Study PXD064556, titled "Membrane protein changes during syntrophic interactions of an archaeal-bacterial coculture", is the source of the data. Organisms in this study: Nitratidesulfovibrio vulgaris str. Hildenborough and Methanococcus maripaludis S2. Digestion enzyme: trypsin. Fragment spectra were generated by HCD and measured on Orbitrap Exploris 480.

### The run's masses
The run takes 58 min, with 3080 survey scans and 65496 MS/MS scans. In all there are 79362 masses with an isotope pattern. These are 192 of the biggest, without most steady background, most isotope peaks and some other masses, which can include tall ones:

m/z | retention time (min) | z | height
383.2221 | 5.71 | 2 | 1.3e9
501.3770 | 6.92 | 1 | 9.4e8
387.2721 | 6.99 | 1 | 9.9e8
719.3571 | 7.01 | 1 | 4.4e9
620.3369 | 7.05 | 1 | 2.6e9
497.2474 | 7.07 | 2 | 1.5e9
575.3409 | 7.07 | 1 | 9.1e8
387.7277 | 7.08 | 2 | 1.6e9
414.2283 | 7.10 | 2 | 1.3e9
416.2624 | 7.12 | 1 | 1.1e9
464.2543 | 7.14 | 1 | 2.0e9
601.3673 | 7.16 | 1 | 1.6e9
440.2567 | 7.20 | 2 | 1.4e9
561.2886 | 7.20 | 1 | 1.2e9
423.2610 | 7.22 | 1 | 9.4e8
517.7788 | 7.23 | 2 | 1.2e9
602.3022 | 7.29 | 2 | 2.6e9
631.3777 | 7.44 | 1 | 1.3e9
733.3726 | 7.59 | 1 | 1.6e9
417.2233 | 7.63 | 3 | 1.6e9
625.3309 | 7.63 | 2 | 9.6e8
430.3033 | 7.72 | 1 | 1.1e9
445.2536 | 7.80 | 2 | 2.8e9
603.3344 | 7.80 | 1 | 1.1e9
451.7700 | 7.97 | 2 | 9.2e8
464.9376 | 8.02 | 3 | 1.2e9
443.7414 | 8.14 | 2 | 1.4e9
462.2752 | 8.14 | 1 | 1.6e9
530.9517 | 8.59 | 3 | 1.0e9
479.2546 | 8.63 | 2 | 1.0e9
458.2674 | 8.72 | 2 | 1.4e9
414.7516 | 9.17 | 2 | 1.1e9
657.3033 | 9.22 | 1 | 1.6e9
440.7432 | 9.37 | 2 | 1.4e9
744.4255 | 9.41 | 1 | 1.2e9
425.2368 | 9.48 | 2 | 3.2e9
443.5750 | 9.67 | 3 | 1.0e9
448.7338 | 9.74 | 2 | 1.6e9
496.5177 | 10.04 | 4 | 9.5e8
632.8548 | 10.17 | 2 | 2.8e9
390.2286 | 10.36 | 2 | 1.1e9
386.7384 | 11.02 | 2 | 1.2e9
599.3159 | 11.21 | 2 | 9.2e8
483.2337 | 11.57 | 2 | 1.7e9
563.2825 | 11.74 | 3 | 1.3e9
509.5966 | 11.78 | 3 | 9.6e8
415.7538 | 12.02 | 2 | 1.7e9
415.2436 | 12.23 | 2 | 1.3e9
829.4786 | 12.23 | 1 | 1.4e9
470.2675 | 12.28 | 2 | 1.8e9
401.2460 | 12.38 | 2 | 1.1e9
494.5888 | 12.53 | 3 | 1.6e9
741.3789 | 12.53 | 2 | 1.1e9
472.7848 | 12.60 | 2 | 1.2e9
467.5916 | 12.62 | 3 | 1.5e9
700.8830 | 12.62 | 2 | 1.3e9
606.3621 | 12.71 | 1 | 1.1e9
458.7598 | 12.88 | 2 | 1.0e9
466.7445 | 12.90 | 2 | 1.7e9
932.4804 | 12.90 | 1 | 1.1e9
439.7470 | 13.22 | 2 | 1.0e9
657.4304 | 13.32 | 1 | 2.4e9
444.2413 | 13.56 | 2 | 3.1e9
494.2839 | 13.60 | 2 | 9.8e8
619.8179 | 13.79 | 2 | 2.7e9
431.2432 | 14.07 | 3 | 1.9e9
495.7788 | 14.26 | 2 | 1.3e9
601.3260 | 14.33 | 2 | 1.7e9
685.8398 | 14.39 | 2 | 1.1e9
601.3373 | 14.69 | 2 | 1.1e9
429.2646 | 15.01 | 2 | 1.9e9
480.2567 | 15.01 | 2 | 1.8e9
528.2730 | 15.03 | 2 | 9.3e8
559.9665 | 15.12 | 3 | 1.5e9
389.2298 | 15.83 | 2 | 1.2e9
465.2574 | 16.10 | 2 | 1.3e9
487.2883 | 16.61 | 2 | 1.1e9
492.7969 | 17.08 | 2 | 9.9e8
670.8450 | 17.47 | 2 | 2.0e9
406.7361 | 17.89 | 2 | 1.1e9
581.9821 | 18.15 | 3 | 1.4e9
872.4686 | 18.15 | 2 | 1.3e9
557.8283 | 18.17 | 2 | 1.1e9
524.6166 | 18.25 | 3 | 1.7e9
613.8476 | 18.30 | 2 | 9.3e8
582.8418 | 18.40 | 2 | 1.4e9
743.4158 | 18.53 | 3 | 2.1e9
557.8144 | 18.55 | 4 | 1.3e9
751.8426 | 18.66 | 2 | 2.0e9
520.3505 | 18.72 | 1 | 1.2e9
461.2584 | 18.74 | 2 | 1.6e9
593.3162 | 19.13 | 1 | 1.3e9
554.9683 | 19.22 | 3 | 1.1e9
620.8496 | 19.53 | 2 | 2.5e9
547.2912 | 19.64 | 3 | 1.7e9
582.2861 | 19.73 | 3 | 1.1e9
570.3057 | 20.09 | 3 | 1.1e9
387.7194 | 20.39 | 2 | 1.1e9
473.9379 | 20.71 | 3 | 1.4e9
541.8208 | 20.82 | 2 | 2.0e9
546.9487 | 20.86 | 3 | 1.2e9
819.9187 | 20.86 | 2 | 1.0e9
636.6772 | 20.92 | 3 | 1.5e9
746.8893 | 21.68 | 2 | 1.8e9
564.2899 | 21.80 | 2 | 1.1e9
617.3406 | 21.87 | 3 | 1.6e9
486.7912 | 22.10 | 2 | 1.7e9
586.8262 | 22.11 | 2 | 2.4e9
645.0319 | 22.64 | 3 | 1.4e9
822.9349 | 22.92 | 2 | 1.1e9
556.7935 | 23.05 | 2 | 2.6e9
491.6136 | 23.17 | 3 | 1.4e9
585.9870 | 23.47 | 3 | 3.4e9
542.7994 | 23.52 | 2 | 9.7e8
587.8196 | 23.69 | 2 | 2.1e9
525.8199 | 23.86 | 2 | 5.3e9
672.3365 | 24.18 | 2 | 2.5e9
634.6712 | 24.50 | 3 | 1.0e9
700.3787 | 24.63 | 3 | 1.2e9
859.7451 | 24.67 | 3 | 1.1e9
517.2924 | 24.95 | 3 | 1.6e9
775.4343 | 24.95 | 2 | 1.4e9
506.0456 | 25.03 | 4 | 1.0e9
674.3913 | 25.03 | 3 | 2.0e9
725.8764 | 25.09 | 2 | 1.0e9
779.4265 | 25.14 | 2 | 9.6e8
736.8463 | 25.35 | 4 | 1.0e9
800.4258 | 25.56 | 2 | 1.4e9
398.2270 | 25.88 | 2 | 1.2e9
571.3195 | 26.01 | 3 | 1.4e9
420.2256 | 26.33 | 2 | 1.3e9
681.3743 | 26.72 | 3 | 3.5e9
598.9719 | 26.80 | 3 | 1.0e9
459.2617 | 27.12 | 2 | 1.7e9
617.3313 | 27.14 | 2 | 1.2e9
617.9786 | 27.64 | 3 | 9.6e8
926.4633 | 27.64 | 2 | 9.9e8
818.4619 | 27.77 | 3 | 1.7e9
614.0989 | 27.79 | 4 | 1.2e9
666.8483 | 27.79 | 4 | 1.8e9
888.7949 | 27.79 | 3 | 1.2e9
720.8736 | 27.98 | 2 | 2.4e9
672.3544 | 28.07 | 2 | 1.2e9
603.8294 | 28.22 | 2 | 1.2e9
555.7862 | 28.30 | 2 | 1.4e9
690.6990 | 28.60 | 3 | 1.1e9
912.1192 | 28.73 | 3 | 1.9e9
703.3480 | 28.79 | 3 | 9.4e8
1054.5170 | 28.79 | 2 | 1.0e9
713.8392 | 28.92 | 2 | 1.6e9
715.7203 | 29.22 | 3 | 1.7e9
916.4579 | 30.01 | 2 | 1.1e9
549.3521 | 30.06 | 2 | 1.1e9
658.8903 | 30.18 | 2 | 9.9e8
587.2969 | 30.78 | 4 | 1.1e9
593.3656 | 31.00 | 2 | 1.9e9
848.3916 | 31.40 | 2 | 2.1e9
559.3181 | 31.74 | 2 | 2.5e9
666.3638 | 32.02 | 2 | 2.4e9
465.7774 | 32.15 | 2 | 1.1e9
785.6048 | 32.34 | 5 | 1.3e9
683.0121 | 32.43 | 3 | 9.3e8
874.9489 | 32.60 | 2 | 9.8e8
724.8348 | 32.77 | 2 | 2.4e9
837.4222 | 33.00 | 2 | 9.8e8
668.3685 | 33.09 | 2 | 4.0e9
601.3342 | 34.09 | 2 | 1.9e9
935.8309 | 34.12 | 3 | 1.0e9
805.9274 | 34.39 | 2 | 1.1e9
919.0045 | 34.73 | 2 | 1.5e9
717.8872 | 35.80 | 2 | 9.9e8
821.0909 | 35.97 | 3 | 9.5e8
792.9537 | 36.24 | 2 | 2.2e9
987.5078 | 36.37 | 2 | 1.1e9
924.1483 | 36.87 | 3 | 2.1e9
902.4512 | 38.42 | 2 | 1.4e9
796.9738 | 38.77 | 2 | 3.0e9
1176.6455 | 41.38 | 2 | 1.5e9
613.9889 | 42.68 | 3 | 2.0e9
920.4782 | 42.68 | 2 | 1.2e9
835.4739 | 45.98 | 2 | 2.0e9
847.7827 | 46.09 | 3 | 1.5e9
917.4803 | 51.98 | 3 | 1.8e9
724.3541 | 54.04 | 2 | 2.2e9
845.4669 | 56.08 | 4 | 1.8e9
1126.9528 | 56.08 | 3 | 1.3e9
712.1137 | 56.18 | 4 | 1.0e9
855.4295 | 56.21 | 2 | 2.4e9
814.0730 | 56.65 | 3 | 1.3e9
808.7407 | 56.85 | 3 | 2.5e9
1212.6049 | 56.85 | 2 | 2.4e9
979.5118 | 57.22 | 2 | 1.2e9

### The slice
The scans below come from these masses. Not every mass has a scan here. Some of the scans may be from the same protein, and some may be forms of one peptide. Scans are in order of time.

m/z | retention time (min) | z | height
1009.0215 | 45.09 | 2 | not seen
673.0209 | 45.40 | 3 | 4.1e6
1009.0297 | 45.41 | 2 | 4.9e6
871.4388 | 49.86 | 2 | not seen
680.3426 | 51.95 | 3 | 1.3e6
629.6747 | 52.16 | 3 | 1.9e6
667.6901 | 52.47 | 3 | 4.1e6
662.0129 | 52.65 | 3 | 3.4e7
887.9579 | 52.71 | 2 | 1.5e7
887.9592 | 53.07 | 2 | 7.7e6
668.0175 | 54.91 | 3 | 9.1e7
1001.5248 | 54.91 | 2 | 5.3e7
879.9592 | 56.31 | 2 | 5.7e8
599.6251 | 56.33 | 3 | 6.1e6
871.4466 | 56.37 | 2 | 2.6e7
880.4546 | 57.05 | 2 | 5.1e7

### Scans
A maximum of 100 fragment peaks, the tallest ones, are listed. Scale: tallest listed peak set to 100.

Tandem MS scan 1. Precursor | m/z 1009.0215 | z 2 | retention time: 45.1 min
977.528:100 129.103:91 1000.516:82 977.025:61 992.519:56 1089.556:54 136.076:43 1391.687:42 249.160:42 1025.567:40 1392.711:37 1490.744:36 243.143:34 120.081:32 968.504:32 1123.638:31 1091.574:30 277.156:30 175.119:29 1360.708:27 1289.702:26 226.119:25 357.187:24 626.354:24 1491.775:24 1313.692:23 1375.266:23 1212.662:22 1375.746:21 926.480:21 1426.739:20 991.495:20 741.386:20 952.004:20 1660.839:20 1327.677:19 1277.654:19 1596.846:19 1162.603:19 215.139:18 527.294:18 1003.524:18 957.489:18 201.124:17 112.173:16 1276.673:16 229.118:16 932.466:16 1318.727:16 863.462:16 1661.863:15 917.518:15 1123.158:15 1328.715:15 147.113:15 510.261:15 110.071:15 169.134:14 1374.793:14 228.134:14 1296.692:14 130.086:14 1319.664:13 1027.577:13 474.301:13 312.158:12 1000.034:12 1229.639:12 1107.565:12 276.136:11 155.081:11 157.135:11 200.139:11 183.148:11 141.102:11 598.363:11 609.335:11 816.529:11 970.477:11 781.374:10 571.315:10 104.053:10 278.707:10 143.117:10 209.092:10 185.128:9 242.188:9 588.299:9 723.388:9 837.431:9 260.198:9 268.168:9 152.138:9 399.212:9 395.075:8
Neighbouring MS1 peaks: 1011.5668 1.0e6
ID: NKNGLVDNAVEELM(+15.99)SVLR
Confidence in the match: very strong, 99%
Labelled peaks: [(977.528, "precursor-CH4SO^2 13C"), (1000.516, "precursor-NH3^2"), (977.025, "precursor-CH4SO^2"), (992.519, "y8"), (1391.687, "y12"), (1490.744, "y13"), (243.143, "b2"), (1091.574, "y9"), (175.119, "y1"), (226.119, "b2-NH3"), (357.187, "b3"), (626.354, "b6"), (926.480, "b9"), (741.386, "b7"), (952.004, "y17^2"), (1660.839, "y15"), (1327.677, "y12-CH4SO"), (1596.846, "y15-CH4SO"), (1162.603, "y10"), (527.294, "b5"), (1276.673, "y11"), (863.462, "y7"), (510.261, "b5-NH3"), (1027.577, "y9-CH4SO"), (474.301, "y4"), (1000.034, "precursor-H2O^2"), (598.363, "a6"), (609.335, "b6-NH3"), (104.053, "immonium M"), (723.388, "b7-H2O"), (837.431, "b8-H2O")]

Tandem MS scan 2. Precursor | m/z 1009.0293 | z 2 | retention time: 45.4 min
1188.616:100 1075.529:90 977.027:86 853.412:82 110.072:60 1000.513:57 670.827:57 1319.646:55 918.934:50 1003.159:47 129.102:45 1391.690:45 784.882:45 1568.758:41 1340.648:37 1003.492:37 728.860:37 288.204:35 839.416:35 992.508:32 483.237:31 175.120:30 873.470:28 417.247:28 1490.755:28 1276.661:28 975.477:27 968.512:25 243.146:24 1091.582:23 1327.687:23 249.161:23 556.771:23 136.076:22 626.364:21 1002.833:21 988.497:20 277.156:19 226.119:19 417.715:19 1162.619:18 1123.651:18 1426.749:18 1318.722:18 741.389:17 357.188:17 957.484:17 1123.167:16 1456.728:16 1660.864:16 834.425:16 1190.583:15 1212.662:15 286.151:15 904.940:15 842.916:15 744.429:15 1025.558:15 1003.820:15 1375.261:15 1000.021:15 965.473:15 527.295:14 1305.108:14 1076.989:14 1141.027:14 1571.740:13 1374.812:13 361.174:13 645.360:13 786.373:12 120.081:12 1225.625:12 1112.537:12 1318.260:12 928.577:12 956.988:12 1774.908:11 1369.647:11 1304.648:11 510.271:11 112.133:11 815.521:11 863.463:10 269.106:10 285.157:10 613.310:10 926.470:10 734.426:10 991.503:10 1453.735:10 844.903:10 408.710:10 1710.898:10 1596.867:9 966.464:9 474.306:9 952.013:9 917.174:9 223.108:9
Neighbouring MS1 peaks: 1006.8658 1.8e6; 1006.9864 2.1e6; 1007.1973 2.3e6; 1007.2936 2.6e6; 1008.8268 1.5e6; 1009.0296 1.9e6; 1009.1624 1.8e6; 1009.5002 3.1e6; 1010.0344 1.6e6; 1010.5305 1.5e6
The same precursor as scan 1 and at about the same time. The peaks in common include that scan's y8, y9, y10, y11, y12, y13, y15 and y17^2.
ID: NKNGLVDNAVEELM(+15.99)SVLR
Confidence in the match: very strong, 99%
Labelled peaks: [(977.027, "precursor-CH4SO^2"), (1000.513, "precursor-NH3^2"), (1391.690, "y12"), (288.204, "y2"), (992.508, "y8"), (175.120, "y1"), (1490.755, "y13"), (1276.661, "y11"), (975.477, "y8-NH3"), (243.146, "b2"), (1091.582, "y9"), (1327.687, "y12-CH4SO"), (626.364, "b6"), (226.119, "b2-NH3"), (1162.619, "y10"), (741.389, "b7"), (357.188, "b3"), (1660.864, "y15"), (1212.662, "y11-CH4SO"), (1000.021, "precursor-H2O^2"), (527.295, "b5"), (1774.908, "y16"), (510.271, "b5-NH3"), (863.463, "y7"), (285.157, "NGL internal"), (926.470, "b9"), (734.426, "y6"), (1710.898, "y16-CH4SO"), (1596.867, "y15-CH4SO"), (474.306, "y4"), (952.013, "y17^2")]
Likely also present: REPGGHSIMFLDIDHMISDEVLDEIR, 3+, precursor 1008.83. Ions: b2 286.151, y3 417.247, y5 645.360, y6 744.429, b8 834.425, y7 873.470, y8 988.497, y9 1075.529, b10 1112.537, y10 1188.616, b11 1225.625, b12 1340.648, b13 1453.735, b14 1568.758, y13 1571.740

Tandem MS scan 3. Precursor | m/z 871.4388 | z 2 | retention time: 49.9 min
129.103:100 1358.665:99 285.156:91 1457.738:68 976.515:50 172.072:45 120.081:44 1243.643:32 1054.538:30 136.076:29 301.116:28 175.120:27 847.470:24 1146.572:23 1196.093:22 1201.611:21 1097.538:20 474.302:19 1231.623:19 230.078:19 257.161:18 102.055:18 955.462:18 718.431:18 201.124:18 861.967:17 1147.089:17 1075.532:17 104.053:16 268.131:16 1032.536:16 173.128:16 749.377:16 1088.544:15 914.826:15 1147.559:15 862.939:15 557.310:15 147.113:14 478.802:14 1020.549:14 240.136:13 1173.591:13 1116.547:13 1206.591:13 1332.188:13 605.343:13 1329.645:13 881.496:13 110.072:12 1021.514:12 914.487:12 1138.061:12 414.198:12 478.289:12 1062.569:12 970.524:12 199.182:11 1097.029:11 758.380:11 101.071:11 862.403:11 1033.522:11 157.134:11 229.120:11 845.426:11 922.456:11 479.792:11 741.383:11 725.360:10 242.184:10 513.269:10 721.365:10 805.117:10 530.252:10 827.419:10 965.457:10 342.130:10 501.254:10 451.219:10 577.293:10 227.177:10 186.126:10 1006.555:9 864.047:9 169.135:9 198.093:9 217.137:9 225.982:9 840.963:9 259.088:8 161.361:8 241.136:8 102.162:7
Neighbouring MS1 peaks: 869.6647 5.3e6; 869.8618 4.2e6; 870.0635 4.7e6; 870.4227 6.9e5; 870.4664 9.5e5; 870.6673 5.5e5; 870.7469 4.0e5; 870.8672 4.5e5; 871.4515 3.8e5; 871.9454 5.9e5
ID: NGLVDN(-17.03)AVEELMSVLR
Confidence in the match: very weak, 35%
Lower-ranked matches: none of these (moderate, 65%)
Labelled peaks: [(1358.665, "y12"), (285.156, "b3"), (1457.738, "y13"), (976.515, "y8"), (172.072, "b2"), (1243.643, "y11"), (175.120, "y1"), (847.470, "y7"), (474.302, "y4"), (257.161, "a3"), (102.055, "immonium E"), (718.431, "y6"), (104.053, "immonium M"), (268.131, "b3-NH3"), (862.939, "precursor-NH3^2"), (605.343, "y5")]

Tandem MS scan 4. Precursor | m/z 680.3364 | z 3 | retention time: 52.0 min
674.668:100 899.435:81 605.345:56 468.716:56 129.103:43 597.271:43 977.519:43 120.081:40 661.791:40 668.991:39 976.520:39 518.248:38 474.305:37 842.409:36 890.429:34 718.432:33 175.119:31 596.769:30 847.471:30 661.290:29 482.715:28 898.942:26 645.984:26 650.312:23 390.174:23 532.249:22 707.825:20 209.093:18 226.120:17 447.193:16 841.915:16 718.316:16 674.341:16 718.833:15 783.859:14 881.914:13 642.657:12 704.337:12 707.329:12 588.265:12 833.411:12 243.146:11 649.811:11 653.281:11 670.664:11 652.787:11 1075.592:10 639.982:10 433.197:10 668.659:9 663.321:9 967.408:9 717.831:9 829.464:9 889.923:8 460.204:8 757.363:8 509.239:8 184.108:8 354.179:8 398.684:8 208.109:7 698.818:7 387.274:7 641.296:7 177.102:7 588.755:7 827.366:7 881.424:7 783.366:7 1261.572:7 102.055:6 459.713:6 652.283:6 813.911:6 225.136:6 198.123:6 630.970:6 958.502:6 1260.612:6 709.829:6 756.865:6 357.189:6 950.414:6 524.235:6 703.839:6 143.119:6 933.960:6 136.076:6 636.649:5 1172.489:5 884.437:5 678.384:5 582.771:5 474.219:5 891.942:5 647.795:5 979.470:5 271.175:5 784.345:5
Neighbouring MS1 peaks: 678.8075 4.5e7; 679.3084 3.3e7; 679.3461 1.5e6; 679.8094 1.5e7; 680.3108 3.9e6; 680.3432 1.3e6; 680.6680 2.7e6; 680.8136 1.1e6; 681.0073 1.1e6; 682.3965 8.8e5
Against scan 2, the neutral mass is about 21.94 Da heavier. Recurring here: that scan's b2, b3, y1 and y4.
ID: NKNGLVDNAVEELMSVLR with a calcium ion in place of two protons (+37.947 Da); the site is not settled
Confidence in the match: strong, 90%
Labelled peaks: [(674.668, "precursor-NH3^3"), (605.345, "y5"), (597.271, "b11^2 13C"), (977.519, "y8 13C"), (661.791, "b12^2 13C"), (976.520, "y8"), (474.305, "y4"), (890.429, "y16-NH3^2"), (718.432, "y6"), (175.119, "y1"), (596.769, "b11^2"), (847.471, "y7"), (661.290, "b12^2"), (482.715, "b9^2"), (898.942, "y16^2"), (390.174, "b7^2"), (532.249, "b10^2"), (707.825, "y12^2 13C"), (226.120, "b2-NH3"), (447.193, "b8^2"), (841.915, "y15^2"), (674.341, "precursor-H2O^3"), (707.329, "y12^2"), (588.265, "b11-NH3^2"), (833.411, "y15-NH3^2"), (243.146, "b2"), (652.787, "b12-NH3^2"), (1075.592, "y9"), (717.831, "b13^2"), (829.464, "y7-H2O"), (889.923, "y16-H2O^2"), (757.363, "y13^2 13C"), (698.818, "y12-NH3^2"), (387.274, "y3"), (783.366, "b14^2"), (102.055, "immonium E"), (652.283, "b12-H2O^2"), (225.136, "b2-H2O"), (958.502, "y8-H2O"), (756.865, "y13^2"), (357.189, "b3"), (271.175, "y2-NH3")]

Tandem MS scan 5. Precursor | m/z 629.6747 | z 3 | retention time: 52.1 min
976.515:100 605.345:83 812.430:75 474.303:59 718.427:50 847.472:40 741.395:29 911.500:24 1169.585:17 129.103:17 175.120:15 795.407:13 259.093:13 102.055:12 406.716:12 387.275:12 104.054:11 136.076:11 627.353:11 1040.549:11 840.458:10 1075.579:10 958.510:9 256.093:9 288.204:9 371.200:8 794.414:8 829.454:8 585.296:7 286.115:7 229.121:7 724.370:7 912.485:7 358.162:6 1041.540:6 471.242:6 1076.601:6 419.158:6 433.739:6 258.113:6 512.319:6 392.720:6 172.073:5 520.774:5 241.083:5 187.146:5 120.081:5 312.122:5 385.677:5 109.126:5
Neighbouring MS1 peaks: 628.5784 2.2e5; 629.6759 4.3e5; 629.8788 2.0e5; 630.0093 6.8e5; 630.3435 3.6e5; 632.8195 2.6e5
Compared with scan 2, the neutral mass is about 130.04 Da lighter. Shared peaks include scan 2's y1, y2 and y4.
ID: KNGLVDNAVEELMSVLR
Confidence in the match: very strong, 99%
Labelled peaks: [(976.515, "y8"), (605.345, "y5"), (812.430, "b8"), (474.303, "y4"), (718.427, "y6"), (847.472, "y7"), (741.395, "b7"), (911.500, "b9"), (1169.585, "b11"), (175.120, "y1"), (795.407, "b8-NH3"), (259.093, "EE internal"), (102.055, "immonium E"), (406.716, "b8^2"), (387.275, "y3"), (104.054, "immonium M"), (627.353, "b6"), (1040.549, "b10"), (1075.579, "y9"), (958.510, "y8-H2O"), (288.204, "y2"), (371.200, "b7^2"), (794.414, "y14^2"), (829.454, "y7-H2O"), (585.296, "b11^2"), (229.121, "VE internal"), (724.370, "b7-NH3"), (358.162, "VEE internal"), (512.319, "b5"), (172.073, "NG internal"), (520.774, "b10^2"), (241.083, "EE-H2O internal")]

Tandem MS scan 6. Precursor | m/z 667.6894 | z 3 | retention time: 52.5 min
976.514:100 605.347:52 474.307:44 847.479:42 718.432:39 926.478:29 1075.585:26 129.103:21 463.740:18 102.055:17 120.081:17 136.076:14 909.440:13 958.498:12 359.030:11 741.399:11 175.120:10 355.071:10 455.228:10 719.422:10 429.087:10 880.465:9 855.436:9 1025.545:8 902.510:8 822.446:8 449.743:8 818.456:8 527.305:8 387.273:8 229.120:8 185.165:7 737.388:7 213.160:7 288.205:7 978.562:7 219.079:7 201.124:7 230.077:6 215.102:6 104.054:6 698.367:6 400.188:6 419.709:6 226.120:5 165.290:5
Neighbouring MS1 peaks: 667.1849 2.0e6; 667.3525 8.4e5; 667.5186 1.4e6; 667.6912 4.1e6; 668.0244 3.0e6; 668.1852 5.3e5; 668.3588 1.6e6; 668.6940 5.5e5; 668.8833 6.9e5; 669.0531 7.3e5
Against scan 1, the neutral mass is about 15.98 Da lighter. The peaks in common include scan 1's b7, b9, y1 and y4. Shifted by that mass: that scan's y7 to 847.479, y9 to 1075.585.
ID: NKNGLVDNAVEELMSVLR
Confidence in the match: very strong, 98%
Labelled peaks: [(976.514, "y8"), (605.347, "y5"), (474.307, "y4"), (847.479, "y7"), (718.432, "y6"), (926.478, "b9"), (1075.585, "y9"), (463.740, "b9^2"), (102.055, "immonium E"), (909.440, "b9-NH3"), (958.498, "y8-H2O"), (741.399, "b7"), (175.120, "y1"), (455.228, "b9-NH3^2"), (855.436, "b8"), (1025.545, "b10"), (387.273, "y3"), (229.120, "VE internal"), (185.165, "LV-CO internal"), (213.160, "LV internal"), (288.205, "y2"), (201.124, "VE-CO internal"), (230.077, "DN internal"), (215.102, "VD internal"), (104.054, "immonium M"), (400.188, "VDNA internal"), (419.709, "b8-NH3^2"), (226.120, "b2-NH3")]

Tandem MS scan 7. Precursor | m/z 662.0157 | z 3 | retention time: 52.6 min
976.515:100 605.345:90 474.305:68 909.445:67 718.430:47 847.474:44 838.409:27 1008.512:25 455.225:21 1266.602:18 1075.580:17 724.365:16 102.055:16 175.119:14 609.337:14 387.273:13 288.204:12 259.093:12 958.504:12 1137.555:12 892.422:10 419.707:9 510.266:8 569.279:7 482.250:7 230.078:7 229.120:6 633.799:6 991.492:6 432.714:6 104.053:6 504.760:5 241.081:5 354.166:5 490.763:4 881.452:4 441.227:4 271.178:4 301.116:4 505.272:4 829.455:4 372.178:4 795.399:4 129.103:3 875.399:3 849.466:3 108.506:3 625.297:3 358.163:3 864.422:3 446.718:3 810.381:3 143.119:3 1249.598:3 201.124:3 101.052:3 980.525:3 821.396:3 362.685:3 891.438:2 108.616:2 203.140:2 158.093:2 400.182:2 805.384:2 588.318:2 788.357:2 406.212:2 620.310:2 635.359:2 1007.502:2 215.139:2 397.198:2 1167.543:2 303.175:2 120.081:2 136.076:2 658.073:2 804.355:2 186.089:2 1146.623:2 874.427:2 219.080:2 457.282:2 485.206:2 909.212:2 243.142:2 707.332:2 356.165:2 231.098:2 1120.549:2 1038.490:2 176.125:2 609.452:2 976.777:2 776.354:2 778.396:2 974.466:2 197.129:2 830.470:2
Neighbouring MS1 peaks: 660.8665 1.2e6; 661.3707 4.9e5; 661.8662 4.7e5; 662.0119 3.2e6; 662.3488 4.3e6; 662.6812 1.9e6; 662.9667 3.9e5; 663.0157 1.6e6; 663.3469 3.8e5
Against scan 6, the neutral mass is about 17.02 Da lighter. Shared peaks include that scan's y2, y3, y4, y5, y6, y7, y8 and y9. Shifted by that mass, divided by the ion's charge: scan 6's b7 to 724.365, b8 to 838.409, b9 to 909.445, b9^2 to 455.225, b10 to 1008.512.
ID: NKN(-17.03)GLVDNAVEELMSVLR
Confidence in the match: weak, 55%
Lower-ranked matches: N(-17.03)KNGLVDNAVEELMSVLR (very weak, 15%); none of these (very weak, 30%)
Labelled peaks, taking the likeliest candidate: [(976.515, "y8"), (605.345, "y5"), (474.305, "y4"), (909.445, "b9"), (718.430, "y6"), (847.474, "y7"), (838.409, "b8"), (1008.512, "b10"), (455.225, "b9^2"), (1266.602, "b12"), (1075.580, "y9"), (724.365, "b7"), (102.055, "immonium E"), (175.119, "y1"), (609.337, "b6"), (387.273, "y3"), (288.204, "y2"), (259.093, "EE internal"), (958.504, "y8-H2O"), (1137.555, "b11"), (892.422, "b9-NH3"), (419.707, "b8^2"), (510.266, "b5"), (569.279, "b11^2"), (230.078, "DN internal"), (229.120, "VE internal"), (633.799, "b12^2"), (991.492, "b10-NH3"), (104.053, "immonium M"), (504.760, "b10^2"), (241.081, "EE-H2O internal"), (354.166, "EEL-H2O internal"), (881.452, "a9"), (271.178, "y2-NH3"), (301.116, "DNA internal"), (829.455, "y7-H2O"), (372.178, "EEL internal"), (358.163, "VEE internal"), (201.124, "VE-CO internal"), (362.685, "b7^2"), (891.438, "b9-H2O"), (158.093, "y1-NH3"), (400.182, "VDNA internal"), (588.318, "y5-NH3"), (303.175, "y5^2"), (186.089, "NA internal"), (1146.623, "y10"), (219.080, "MS internal"), (457.282, "y4-NH3"), (707.332, "b7-NH3"), (231.098, "EE-CO internal"), (176.125, "y1 13C")]

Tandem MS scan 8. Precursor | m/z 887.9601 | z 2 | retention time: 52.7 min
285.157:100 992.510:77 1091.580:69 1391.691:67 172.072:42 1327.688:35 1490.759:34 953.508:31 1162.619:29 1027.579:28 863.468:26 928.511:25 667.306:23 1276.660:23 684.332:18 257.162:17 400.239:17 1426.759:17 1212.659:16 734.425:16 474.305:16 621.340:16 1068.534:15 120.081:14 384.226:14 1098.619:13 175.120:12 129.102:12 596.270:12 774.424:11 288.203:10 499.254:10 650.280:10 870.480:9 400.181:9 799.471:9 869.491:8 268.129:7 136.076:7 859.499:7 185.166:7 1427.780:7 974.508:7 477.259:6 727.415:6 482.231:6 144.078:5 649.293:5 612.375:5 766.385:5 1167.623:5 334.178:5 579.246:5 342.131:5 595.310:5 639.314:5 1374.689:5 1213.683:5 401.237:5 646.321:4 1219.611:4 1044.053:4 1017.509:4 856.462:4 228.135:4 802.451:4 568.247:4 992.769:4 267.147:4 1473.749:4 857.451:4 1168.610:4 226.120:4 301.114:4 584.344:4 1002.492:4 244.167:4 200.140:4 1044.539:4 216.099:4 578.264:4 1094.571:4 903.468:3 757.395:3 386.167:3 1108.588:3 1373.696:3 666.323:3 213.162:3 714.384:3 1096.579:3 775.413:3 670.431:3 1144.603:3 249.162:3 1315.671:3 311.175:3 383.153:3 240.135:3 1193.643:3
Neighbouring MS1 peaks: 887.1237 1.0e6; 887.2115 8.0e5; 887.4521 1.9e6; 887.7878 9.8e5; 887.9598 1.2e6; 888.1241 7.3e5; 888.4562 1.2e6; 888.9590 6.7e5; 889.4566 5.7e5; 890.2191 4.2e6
Relative to scan 1, this peptide measures about 242.12 Da lighter. Shared peaks include scan 1's y4, y7, y8, y9, y10, y11, y12 and y13. Moved by the same mass: that scan's b6 to 384.226 (b4 here), b7 to 499.254 (b5 here).
ID: NGLVDNAVEELM(+15.99)SVLR
Confidence in the match: very strong, 99%
Labelled peaks: [(285.157, "b3"), (992.510, "y8"), (1091.580, "y9"), (1391.691, "y12"), (172.072, "b2"), (1327.688, "y12-CH4SO"), (1490.759, "y13"), (1162.619, "y10"), (1027.579, "y9-CH4SO"), (863.468, "y7"), (928.511, "y8-CH4SO"), (667.306, "b7-NH3"), (1276.660, "y11"), (684.332, "b7"), (257.162, "a3"), (1426.759, "y13-CH4SO"), (1212.659, "y11-CH4SO"), (734.425, "y6"), (474.305, "y4"), (621.340, "y5"), (384.226, "b4"), (1098.619, "y10-CH4SO"), (175.120, "y1"), (596.270, "b6-NH3"), (288.203, "y2"), (499.254, "b5"), (400.181, "VDNA internal"), (799.471, "y7-CH4SO"), (268.129, "b3-NH3"), (185.166, "LV-CO internal"), (974.508, "y8-H2O"), (144.078, "a2"), (267.147, "b3-H2O"), (301.114, "DNA internal"), (666.323, "b7-H2O"), (213.162, "LV internal"), (670.431, "y6-CH4SO"), (1144.603, "y10-H2O")]
Likely also present: SSTGPNFLVNLSQFVDPEDIVPGAR, 3+, precursor 887.12. Ions: y7 727.415, y9 953.508, b10 1017.509, y10 1068.534

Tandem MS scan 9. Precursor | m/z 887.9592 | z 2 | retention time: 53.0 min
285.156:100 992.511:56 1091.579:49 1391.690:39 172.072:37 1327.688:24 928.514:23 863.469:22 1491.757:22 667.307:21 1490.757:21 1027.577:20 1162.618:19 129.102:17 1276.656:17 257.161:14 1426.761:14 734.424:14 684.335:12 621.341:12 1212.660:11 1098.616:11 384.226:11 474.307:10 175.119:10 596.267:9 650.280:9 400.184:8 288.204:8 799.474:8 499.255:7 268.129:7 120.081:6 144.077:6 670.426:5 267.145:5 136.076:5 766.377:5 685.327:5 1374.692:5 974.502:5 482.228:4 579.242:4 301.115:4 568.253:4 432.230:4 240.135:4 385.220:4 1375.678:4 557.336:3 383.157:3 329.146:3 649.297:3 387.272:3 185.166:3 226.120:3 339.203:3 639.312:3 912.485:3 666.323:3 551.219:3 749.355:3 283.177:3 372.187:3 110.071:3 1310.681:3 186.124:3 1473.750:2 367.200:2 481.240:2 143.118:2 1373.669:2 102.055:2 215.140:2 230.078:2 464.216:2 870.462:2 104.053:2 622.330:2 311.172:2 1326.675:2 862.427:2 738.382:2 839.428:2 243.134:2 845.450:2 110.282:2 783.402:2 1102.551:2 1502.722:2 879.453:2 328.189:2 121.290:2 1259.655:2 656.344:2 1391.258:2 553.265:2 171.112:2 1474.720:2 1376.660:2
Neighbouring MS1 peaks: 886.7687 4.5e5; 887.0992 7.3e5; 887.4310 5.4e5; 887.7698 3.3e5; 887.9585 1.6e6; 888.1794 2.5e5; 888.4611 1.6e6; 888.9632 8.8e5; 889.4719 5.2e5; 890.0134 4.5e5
The same precursor as scan 8 and at about the same time. Shared peaks include that scan's y6, y7, y8, y9, y10, y11, y12 and y13.
ID: NGLVDNAVEELM(+15.99)SVLR
Confidence in the match: very strong, 99%
Labelled peaks: [(285.156, "b3"), (992.511, "y8"), (1091.579, "y9"), (1391.690, "y12"), (172.072, "b2"), (1327.688, "y12-CH4SO"), (928.514, "y8-CH4SO"), (863.469, "y7"), (1491.757, "y13 13C"), (667.307, "b7-NH3"), (1490.757, "y13"), (1027.577, "y9-CH4SO"), (1162.618, "y10"), (1276.656, "y11"), (257.161, "a3"), (1426.761, "y13-CH4SO"), (734.424, "y6"), (684.335, "b7"), (621.341, "y5"), (1212.660, "y11-CH4SO"), (1098.616, "y10-CH4SO"), (384.226, "b4"), (474.307, "y4"), (175.119, "y1"), (596.267, "b6-NH3"), (400.184, "VDNA internal"), (288.204, "y2"), (799.474, "y7-CH4SO"), (499.255, "b5"), (268.129, "b3-NH3"), (144.077, "a2"), (670.426, "y6-CH4SO"), (267.145, "b3-H2O"), (766.377, "b8-NH3"), (974.502, "y8-H2O"), (482.228, "b5-NH3"), (301.115, "DNA internal"), (329.146, "VDN internal"), (387.272, "y3"), (666.323, "b7-H2O"), (367.200, "b4-NH3"), (481.240, "b5-H2O"), (143.118, "GL-CO internal"), (1373.669, "y12-H2O"), (102.055, "immonium E"), (215.140, "EL-CO internal"), (230.078, "DN internal"), (104.053, "immonium M"), (243.134, "EL internal"), (845.450, "y7-H2O"), (783.402, "b8"), (328.189, "LVD internal"), (171.112, "GL internal")]

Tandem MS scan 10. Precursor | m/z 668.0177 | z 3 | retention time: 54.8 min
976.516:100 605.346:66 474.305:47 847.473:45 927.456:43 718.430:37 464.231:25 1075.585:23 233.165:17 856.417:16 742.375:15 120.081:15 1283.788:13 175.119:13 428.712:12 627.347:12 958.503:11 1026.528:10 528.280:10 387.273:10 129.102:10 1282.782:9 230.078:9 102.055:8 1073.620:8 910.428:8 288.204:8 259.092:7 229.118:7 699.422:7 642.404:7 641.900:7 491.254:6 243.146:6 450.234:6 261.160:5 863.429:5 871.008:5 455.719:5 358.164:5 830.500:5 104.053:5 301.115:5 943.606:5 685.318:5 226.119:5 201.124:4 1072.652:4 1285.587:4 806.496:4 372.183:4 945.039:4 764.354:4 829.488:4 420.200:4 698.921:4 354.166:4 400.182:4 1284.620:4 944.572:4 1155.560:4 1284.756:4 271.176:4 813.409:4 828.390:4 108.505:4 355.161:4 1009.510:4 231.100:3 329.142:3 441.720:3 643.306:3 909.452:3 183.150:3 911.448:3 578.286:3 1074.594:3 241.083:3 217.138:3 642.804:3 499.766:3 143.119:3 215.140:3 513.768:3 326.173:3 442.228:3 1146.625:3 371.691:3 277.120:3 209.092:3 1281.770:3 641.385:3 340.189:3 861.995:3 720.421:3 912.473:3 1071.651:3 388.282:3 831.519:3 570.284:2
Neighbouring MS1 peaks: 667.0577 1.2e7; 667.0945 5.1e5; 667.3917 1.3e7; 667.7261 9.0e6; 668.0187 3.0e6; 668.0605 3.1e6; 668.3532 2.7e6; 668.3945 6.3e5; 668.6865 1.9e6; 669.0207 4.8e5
Compared with scan 6, this peptide measures about 0.98 Da heavier. Shared peaks include scan 6's y2, y3, y4, y5, y6, y7, y8 and y9. Moved by the same mass, divided by the ion's charge: scan 6's b7 to 742.375, b8 to 856.417, b9 to 927.456, b9^2 to 464.231, b10 to 1026.528.
ID: NKN(+0.98)GLVDNAVEELMSVLR
Confidence in the match: strong, 95%
Labelled peaks: [(976.516, "y8"), (605.346, "y5"), (474.305, "y4"), (847.473, "y7"), (927.456, "b9"), (718.430, "y6"), (464.231, "b9^2"), (1075.585, "y9"), (856.417, "b8"), (742.375, "b7"), (175.119, "y1"), (428.712, "b8^2"), (627.347, "b6"), (958.503, "y8-H2O"), (1026.528, "b10"), (528.280, "b5"), (387.273, "y3"), (230.078, "DN internal"), (102.055, "immonium E"), (910.428, "b9-NH3"), (288.204, "y2"), (259.092, "EE internal"), (229.118, "VE internal"), (243.146, "b2"), (455.719, "b9-NH3^2"), (358.164, "VEE internal"), (104.053, "immonium M"), (301.115, "DNA internal"), (226.119, "b2-NH3"), (201.124, "VE-CO internal"), (420.200, "b8-NH3^2"), (400.182, "VDNA internal"), (1284.620, "b12"), (1155.560, "b11"), (271.176, "y2-NH3"), (231.100, "EE-CO internal"), (643.306, "b12^2 13C"), (909.452, "b9-H2O"), (578.286, "b11^2"), (241.083, "EE-H2O internal"), (642.804, "b12^2"), (513.768, "b10^2"), (442.228, "LVDN internal"), (1146.625, "y10"), (371.691, "b7^2")]

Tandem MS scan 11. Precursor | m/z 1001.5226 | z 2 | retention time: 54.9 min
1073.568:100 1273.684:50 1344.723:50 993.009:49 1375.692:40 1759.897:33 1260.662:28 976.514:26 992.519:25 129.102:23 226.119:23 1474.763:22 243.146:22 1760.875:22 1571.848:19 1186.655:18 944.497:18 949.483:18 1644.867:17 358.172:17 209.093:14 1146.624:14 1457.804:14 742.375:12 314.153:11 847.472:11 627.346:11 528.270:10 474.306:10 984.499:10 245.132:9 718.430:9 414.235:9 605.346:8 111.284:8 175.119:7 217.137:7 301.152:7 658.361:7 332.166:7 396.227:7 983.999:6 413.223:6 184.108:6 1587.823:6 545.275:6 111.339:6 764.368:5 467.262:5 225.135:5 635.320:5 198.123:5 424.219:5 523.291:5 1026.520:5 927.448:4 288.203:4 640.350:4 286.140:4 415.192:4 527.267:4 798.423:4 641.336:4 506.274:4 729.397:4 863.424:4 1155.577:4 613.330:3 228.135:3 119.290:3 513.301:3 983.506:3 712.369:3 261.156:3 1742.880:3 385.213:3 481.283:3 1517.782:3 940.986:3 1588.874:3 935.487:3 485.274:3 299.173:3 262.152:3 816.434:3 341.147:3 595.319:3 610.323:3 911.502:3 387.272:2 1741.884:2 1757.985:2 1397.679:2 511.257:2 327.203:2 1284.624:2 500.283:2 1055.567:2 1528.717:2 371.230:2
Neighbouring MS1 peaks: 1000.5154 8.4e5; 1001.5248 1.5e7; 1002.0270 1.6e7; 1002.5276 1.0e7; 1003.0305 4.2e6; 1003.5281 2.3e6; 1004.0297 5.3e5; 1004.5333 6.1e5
Same neutral mass as scan 10, at another charge and at about the same time. Recurring here: that scan's y2, y3, y4, y5, y6, y7, y8 and y10.
ID: NKN(+0.98)GLVDNAVEELMSVLR
Confidence in the match: very strong, 99%
Labelled peaks: [(993.009, "precursor-NH3^2"), (1375.692, "y12"), (1759.897, "y16"), (1260.662, "y11"), (976.514, "y8"), (992.519, "precursor-H2O^2"), (226.119, "b2-NH3"), (1474.763, "y13"), (243.146, "b2"), (944.497, "y17^2"), (1644.867, "y15"), (358.172, "b3"), (1146.624, "y10"), (742.375, "b7"), (314.153, "LMS-H2O internal"), (847.472, "y7"), (627.346, "b6"), (474.306, "y4"), (245.132, "LM internal"), (718.430, "y6"), (414.235, "KN(+0.98)GL internal"), (605.346, "y5"), (175.119, "y1"), (217.137, "LM-CO internal"), (301.152, "KN(+0.98)G internal"), (332.166, "LMS internal"), (1587.823, "y14"), (225.135, "b2-H2O"), (1026.520, "b10"), (927.448, "b9"), (288.203, "y2"), (286.140, "N(+0.98)GL internal"), (415.192, "b4"), (1155.577, "b11"), (1742.880, "y16-NH3"), (935.487, "y17-H2O^2"), (341.147, "b3-NH3"), (610.323, "b6-NH3"), (387.272, "y3"), (1741.884, "y16-H2O"), (1397.679, "b13"), (511.257, "b5-NH3"), (1284.624, "b12"), (1528.717, "b14")]

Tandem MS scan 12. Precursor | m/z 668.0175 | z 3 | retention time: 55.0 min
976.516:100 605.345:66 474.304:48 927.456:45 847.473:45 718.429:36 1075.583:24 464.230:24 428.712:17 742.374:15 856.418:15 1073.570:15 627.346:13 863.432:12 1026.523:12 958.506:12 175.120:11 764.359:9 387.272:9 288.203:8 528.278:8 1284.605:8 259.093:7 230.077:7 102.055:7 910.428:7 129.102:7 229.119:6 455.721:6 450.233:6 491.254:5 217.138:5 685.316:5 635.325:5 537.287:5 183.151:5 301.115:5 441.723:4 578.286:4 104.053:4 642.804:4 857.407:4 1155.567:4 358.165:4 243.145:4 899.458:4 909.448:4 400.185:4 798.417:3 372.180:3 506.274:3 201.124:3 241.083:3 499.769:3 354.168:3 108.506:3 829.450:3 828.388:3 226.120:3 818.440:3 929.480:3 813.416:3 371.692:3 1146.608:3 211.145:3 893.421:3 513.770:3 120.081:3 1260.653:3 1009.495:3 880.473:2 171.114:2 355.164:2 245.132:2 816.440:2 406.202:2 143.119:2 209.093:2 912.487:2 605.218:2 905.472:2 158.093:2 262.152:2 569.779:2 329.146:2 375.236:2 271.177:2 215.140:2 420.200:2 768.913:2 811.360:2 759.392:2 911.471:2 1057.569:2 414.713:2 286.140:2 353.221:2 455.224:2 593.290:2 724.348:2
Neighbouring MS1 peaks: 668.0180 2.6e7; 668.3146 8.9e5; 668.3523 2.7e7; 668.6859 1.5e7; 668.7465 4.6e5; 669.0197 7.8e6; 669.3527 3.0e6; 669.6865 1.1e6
The same neutral mass as scan 11, in a different charge state and at about the same time. The peaks in common include that scan's y2, y3, y4, y5, y6, y7, y8 and y11.
ID: NKN(+0.98)GLVDNAVEELMSVLR
Confidence in the match: strong, 95%
Labelled peaks: [(976.516, "y8"), (605.345, "y5"), (474.304, "y4"), (927.456, "b9"), (847.473, "y7"), (718.429, "y6"), (1075.583, "y9"), (464.230, "b9^2"), (428.712, "b8^2"), (742.374, "b7"), (856.418, "b8"), (627.346, "b6"), (1026.523, "b10"), (958.506, "y8-H2O"), (175.120, "y1"), (387.272, "y3"), (288.203, "y2"), (528.278, "b5"), (1284.605, "b12"), (259.093, "EE internal"), (230.077, "DN internal"), (102.055, "immonium E"), (910.428, "b9-NH3"), (229.119, "VE internal"), (455.721, "b9-NH3^2"), (217.138, "LM-CO internal"), (301.115, "DNA internal"), (578.286, "b11^2"), (104.053, "immonium M"), (642.804, "b12^2"), (1155.567, "b11"), (358.165, "VEE internal"), (243.145, "b2"), (899.458, "a9"), (909.448, "b9-H2O"), (400.185, "VDNA internal"), (372.180, "EEL internal"), (201.124, "VE-CO internal"), (241.083, "EE-H2O internal"), (354.168, "EEL-H2O internal"), (226.120, "b2-NH3"), (371.692, "b7^2"), (513.770, "b10^2"), (1260.653, "y11"), (1009.495, "b10-NH3"), (171.114, "GL internal"), (245.132, "LM internal"), (143.119, "GL-CO internal"), (158.093, "y1-NH3"), (569.779, "b11-NH3^2"), (329.146, "VDN internal"), (271.177, "y2-NH3"), (420.200, "b8-NH3^2"), (1057.569, "y9-H2O"), (286.140, "N(+0.98)GL internal"), (455.224, "b9-H2O^2")]

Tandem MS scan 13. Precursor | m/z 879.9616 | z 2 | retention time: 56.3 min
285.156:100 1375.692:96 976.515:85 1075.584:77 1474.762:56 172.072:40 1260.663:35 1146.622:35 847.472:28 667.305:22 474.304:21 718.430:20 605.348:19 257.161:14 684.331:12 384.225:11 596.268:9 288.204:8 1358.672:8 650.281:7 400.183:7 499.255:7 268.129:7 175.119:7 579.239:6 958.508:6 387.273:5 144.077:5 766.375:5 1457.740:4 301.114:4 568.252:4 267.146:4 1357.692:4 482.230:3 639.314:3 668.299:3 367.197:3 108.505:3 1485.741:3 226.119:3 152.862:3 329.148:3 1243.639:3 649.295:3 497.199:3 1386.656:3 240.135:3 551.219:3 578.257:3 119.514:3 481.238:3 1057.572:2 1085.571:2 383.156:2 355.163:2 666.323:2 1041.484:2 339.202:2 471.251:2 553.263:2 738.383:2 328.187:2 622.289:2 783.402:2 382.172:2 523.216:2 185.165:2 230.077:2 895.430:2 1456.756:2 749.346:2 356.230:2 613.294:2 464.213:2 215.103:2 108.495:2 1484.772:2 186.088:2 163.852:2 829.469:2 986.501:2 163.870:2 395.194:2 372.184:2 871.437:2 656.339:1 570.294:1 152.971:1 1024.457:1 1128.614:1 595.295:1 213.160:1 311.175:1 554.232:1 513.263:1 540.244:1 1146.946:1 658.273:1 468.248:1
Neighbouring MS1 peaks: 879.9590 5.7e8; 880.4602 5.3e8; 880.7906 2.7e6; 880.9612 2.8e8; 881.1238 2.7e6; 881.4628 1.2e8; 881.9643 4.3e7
Relative to scan 9, this peptide measures about 16.00 Da lighter. Recurring here: that scan's b4, b5, b7, b8, y1, y2, y3 and y4. Moved by the same mass: that scan's y5 to 605.348, y6 to 718.430, y7 to 847.472, y8 to 976.515, y9 to 1075.584.
ID: NGLVDNAVEELMSVLR
Confidence in the match: very strong, 99%
Labelled peaks: [(285.156, "b3"), (1375.692, "y12"), (976.515, "y8"), (1075.584, "y9"), (1474.762, "y13"), (172.072, "b2"), (1260.663, "y11"), (1146.622, "y10"), (847.472, "y7"), (667.305, "b7-NH3"), (474.304, "y4"), (718.430, "y6"), (605.348, "y5"), (257.161, "a3"), (684.331, "b7"), (384.225, "b4"), (596.268, "b6-NH3"), (288.204, "y2"), (1358.672, "y12-NH3"), (400.183, "VDNA internal"), (499.255, "b5"), (268.129, "b3-NH3"), (175.119, "y1"), (958.508, "y8-H2O"), (387.273, "y3"), (144.077, "a2"), (766.375, "b8-NH3"), (1457.740, "y13-NH3"), (301.114, "DNA internal"), (267.146, "b3-H2O"), (1357.692, "y12-H2O"), (482.230, "b5-NH3"), (367.197, "b4-NH3"), (329.148, "VDN internal"), (1243.639, "y11-NH3"), (481.238, "b5-H2O"), (1057.572, "y9-H2O"), (666.323, "b7-H2O"), (1041.484, "b10"), (328.187, "LVD internal"), (783.402, "b8"), (185.165, "LV-CO internal"), (230.077, "DN internal"), (1456.756, "y13-H2O"), (356.230, "a4"), (613.294, "b6"), (215.103, "VD internal"), (186.088, "NA internal"), (829.469, "y7-H2O"), (871.437, "precursor-NH3^2"), (656.339, "a7"), (1024.457, "b10-NH3"), (1128.614, "y10-H2O"), (213.160, "LV internal")]

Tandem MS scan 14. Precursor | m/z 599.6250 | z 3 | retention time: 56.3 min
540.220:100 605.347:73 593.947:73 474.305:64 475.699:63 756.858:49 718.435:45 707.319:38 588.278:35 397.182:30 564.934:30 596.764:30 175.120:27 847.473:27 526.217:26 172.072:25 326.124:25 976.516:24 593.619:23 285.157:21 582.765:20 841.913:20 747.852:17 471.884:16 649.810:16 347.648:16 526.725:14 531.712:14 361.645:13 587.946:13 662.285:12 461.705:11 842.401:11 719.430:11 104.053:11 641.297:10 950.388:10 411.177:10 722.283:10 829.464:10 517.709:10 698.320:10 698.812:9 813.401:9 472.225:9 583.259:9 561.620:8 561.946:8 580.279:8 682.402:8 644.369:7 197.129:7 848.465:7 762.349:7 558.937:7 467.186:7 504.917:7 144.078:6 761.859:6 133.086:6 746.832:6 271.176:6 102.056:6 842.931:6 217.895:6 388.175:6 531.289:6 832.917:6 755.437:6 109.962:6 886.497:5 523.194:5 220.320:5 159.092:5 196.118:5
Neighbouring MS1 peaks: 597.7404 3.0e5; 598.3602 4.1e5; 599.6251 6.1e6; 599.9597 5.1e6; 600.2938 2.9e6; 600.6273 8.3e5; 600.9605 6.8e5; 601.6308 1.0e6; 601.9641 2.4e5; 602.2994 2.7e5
Against scan 13, the neutral mass is about 37.94 Da heavier. Shared peaks include that scan's b2, b3, y1, y4, y5, y6, y7 and y8. Moved by the same mass: scan 13's b7 to 722.283.
ID: NGLVDNAVEELMSVLR plus a calcium ion in place of two protons (+37.947 Da), site not determined
Confidence in the match: strong, 90%
Labelled peaks: [(605.347, "y5"), (593.947, "precursor-NH3^3"), (474.305, "y4"), (756.858, "y13^2"), (718.435, "y6"), (707.319, "y12^2"), (175.120, "y1"), (847.473, "y7"), (172.072, "b2"), (976.516, "y8"), (593.619, "precursor-H2O^3"), (285.157, "b3"), (841.913, "y15^2"), (747.852, "y13-H2O^2"), (104.053, "immonium M"), (950.388, "b9"), (722.283, "b7"), (829.464, "y7-H2O"), (698.320, "y12-H2O^2"), (698.812, "y12-NH3^2"), (813.401, "y14^2"), (144.078, "a2"), (271.176, "y2-NH3"), (102.056, "immonium E")]

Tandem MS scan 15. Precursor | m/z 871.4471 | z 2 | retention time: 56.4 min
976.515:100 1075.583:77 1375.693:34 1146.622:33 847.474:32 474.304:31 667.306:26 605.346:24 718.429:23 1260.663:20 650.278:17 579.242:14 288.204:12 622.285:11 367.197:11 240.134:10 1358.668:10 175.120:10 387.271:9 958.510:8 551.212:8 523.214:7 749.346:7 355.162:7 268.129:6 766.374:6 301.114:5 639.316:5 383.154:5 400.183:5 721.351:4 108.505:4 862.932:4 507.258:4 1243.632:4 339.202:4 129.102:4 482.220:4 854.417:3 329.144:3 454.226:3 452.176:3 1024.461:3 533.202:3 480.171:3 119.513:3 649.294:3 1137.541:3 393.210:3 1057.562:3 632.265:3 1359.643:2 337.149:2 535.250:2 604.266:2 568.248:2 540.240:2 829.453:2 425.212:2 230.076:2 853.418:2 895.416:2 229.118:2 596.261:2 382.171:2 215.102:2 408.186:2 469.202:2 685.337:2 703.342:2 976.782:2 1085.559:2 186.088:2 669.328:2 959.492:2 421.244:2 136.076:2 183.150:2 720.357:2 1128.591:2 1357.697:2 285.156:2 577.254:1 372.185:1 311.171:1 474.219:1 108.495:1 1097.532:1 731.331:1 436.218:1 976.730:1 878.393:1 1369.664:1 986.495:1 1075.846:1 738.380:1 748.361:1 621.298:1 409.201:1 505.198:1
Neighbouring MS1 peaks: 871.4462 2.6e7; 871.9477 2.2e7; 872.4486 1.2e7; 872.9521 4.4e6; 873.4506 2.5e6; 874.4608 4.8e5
Compared with scan 13, the neutral mass is about 17.03 Da lighter. The peaks in common include that scan's y5, y6, y7, y8, y9, y10, y11 and y12. Moved by the same mass: scan 13's b3 to 268.129, b4 to 367.197, b5 to 482.220, b7 to 667.306, b8 to 766.374.
ID: N(-17.03)GLVDNAVEELMSVLR
Confidence in the match: moderate, 70%
Lower-ranked matches: none of these (very weak, 30%)
Labelled peaks: [(976.515, "y8"), (1075.583, "y9"), (1375.693, "y12"), (1146.622, "y10"), (847.474, "y7"), (474.304, "y4"), (667.306, "b7"), (605.346, "y5"), (718.429, "y6"), (1260.663, "y11"), (650.278, "b7-NH3"), (579.242, "b6-NH3"), (288.204, "y2"), (367.197, "b4"), (240.134, "a3"), (1358.668, "y12-NH3"), (175.120, "y1"), (387.271, "y3"), (958.510, "y8-H2O"), (749.346, "b8-NH3"), (268.129, "b3"), (766.374, "b8"), (301.114, "DNA internal"), (400.183, "VDNA internal"), (862.932, "precursor-NH3^2"), (1243.632, "y11-NH3"), (339.202, "a4"), (482.220, "b5"), (329.144, "VDN internal"), (1024.461, "b10"), (649.294, "b7-H2O"), (1137.541, "b11"), (1057.562, "y9-H2O"), (829.453, "y7-H2O"), (230.076, "DN internal"), (895.416, "b9"), (229.118, "VE internal"), (215.102, "VD internal"), (186.088, "NA internal"), (959.492, "y8-NH3"), (285.156, "NAV internal"), (878.393, "b9-NH3"), (738.380, "a8"), (748.361, "b8-H2O")]

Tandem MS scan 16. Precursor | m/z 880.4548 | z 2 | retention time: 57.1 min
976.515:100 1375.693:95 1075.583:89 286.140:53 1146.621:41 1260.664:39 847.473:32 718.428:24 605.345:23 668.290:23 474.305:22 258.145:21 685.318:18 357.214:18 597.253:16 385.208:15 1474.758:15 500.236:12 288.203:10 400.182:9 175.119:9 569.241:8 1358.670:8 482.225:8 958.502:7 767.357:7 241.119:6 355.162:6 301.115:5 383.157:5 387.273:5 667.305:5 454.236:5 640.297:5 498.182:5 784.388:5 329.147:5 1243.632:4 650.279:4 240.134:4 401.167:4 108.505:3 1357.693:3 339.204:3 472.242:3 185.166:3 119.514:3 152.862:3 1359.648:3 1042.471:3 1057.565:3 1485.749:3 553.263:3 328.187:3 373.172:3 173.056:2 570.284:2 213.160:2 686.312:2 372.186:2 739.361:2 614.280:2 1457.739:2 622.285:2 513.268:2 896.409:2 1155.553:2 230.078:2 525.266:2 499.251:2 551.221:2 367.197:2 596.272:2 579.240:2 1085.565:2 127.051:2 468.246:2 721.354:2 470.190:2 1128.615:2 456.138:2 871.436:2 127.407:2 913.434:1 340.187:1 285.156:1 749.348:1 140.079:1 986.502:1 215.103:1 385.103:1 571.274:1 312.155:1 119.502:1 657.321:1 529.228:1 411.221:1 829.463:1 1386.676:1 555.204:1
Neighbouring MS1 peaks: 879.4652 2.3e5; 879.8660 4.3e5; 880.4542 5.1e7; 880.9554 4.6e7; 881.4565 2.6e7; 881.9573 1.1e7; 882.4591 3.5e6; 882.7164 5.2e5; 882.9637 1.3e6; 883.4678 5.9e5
Against scan 13, this peptide measures about 0.99 Da heavier. Shared peaks include scan 13's y6, y7, y8, y9, y10, y11, y12 and y13. Moved by the same mass: that scan's b2 to 173.056, b3 to 286.140, b4 to 385.208, b5 to 500.236, b6 to 614.280.
ID: N(+0.98)GLVDNAVEELMSVLR
Confidence in the match: very strong, 99%
Labelled peaks: [(976.515, "y8"), (1375.693, "y12"), (1075.583, "y9"), (286.140, "b3"), (1146.621, "y10"), (1260.664, "y11"), (847.473, "y7"), (718.428, "y6"), (605.345, "y5"), (668.290, "b7-NH3"), (474.305, "y4"), (258.145, "a3"), (685.318, "b7"), (357.214, "a4"), (597.253, "b6-NH3"), (385.208, "b4"), (1474.758, "y13"), (500.236, "b5"), (288.203, "y2"), (400.182, "VDNA internal"), (175.119, "y1"), (1358.670, "y12-NH3"), (482.225, "b5-H2O"), (958.502, "y8-H2O"), (767.357, "b8-NH3"), (301.115, "DNA internal"), (387.273, "y3"), (667.305, "b7-H2O"), (784.388, "b8"), (329.147, "VDN internal"), (1243.632, "y11-NH3"), (472.242, "a5"), (185.166, "LV-CO internal"), (1042.471, "b10"), (1057.565, "y9-H2O"), (328.187, "LVD internal"), (173.056, "b2"), (213.160, "LV internal"), (614.280, "b6"), (1457.739, "y13-NH3"), (896.409, "b9-NH3"), (1155.553, "b11"), (230.078, "DN internal"), (367.197, "b4-H2O"), (596.272, "b6-H2O"), (1128.615, "y10-H2O"), (913.434, "b9"), (285.156, "NAV internal"), (215.103, "VD internal"), (657.321, "a7"), (829.463, "y7-H2O")]

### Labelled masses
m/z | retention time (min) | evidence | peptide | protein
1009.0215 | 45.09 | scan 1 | NKNGLVDNAVEELM(+15.99)SVLR | adkA
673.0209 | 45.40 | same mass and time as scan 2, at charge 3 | NKNGLVDNAVEELM(+15.99)SVLR | adkA
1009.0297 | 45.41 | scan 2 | NKNGLVDNAVEELM(+15.99)SVLR | adkA
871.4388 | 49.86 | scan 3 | NGLVDN(-17.03)AVEELMSVLR (only a guess) | adkA, if the peptide is right
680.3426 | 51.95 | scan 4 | NKNGLVDNAVEELMSVLR plus a calcium ion in place of two protons (+37.947 Da), site not determined | adkA
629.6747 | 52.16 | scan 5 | KNGLVDNAVEELMSVLR | adkA
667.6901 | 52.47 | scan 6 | NKNGLVDNAVEELMSVLR | adkA
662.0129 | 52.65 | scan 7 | NKN(-17.03)GLVDNAVEELMSVLR (uncertain) | adkA, if the peptide is right
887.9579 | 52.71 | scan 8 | NGLVDNAVEELM(+15.99)SVLR | adkA
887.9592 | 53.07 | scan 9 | NGLVDNAVEELM(+15.99)SVLR | adkA
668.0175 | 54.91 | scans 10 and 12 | NKN(+0.98)GLVDNAVEELMSVLR | adkA
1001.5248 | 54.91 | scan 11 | NKN(+0.98)GLVDNAVEELMSVLR | adkA
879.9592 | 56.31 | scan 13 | NGLVDNAVEELMSVLR | adkA
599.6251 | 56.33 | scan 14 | NGLVDNAVEELMSVLR + a calcium ion in place of two protons (+37.947 Da) (site open) | adkA
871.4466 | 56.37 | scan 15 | N(-17.03)GLVDNAVEELMSVLR (uncertain) | adkA, if the peptide is right
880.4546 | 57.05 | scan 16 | N(+0.98)GLVDNAVEELMSVLR | adkA

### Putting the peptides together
- Scans 1, 2, 4, 5, 6, 8, 9, 10, 11, 12, 13, 14 and 16: 3 peptides of Adenylate kinase (adkA, Q6LYG0). These scans cover residues 175-192 of its 192 residues. Scans 3, 7 and 15 may belong here too.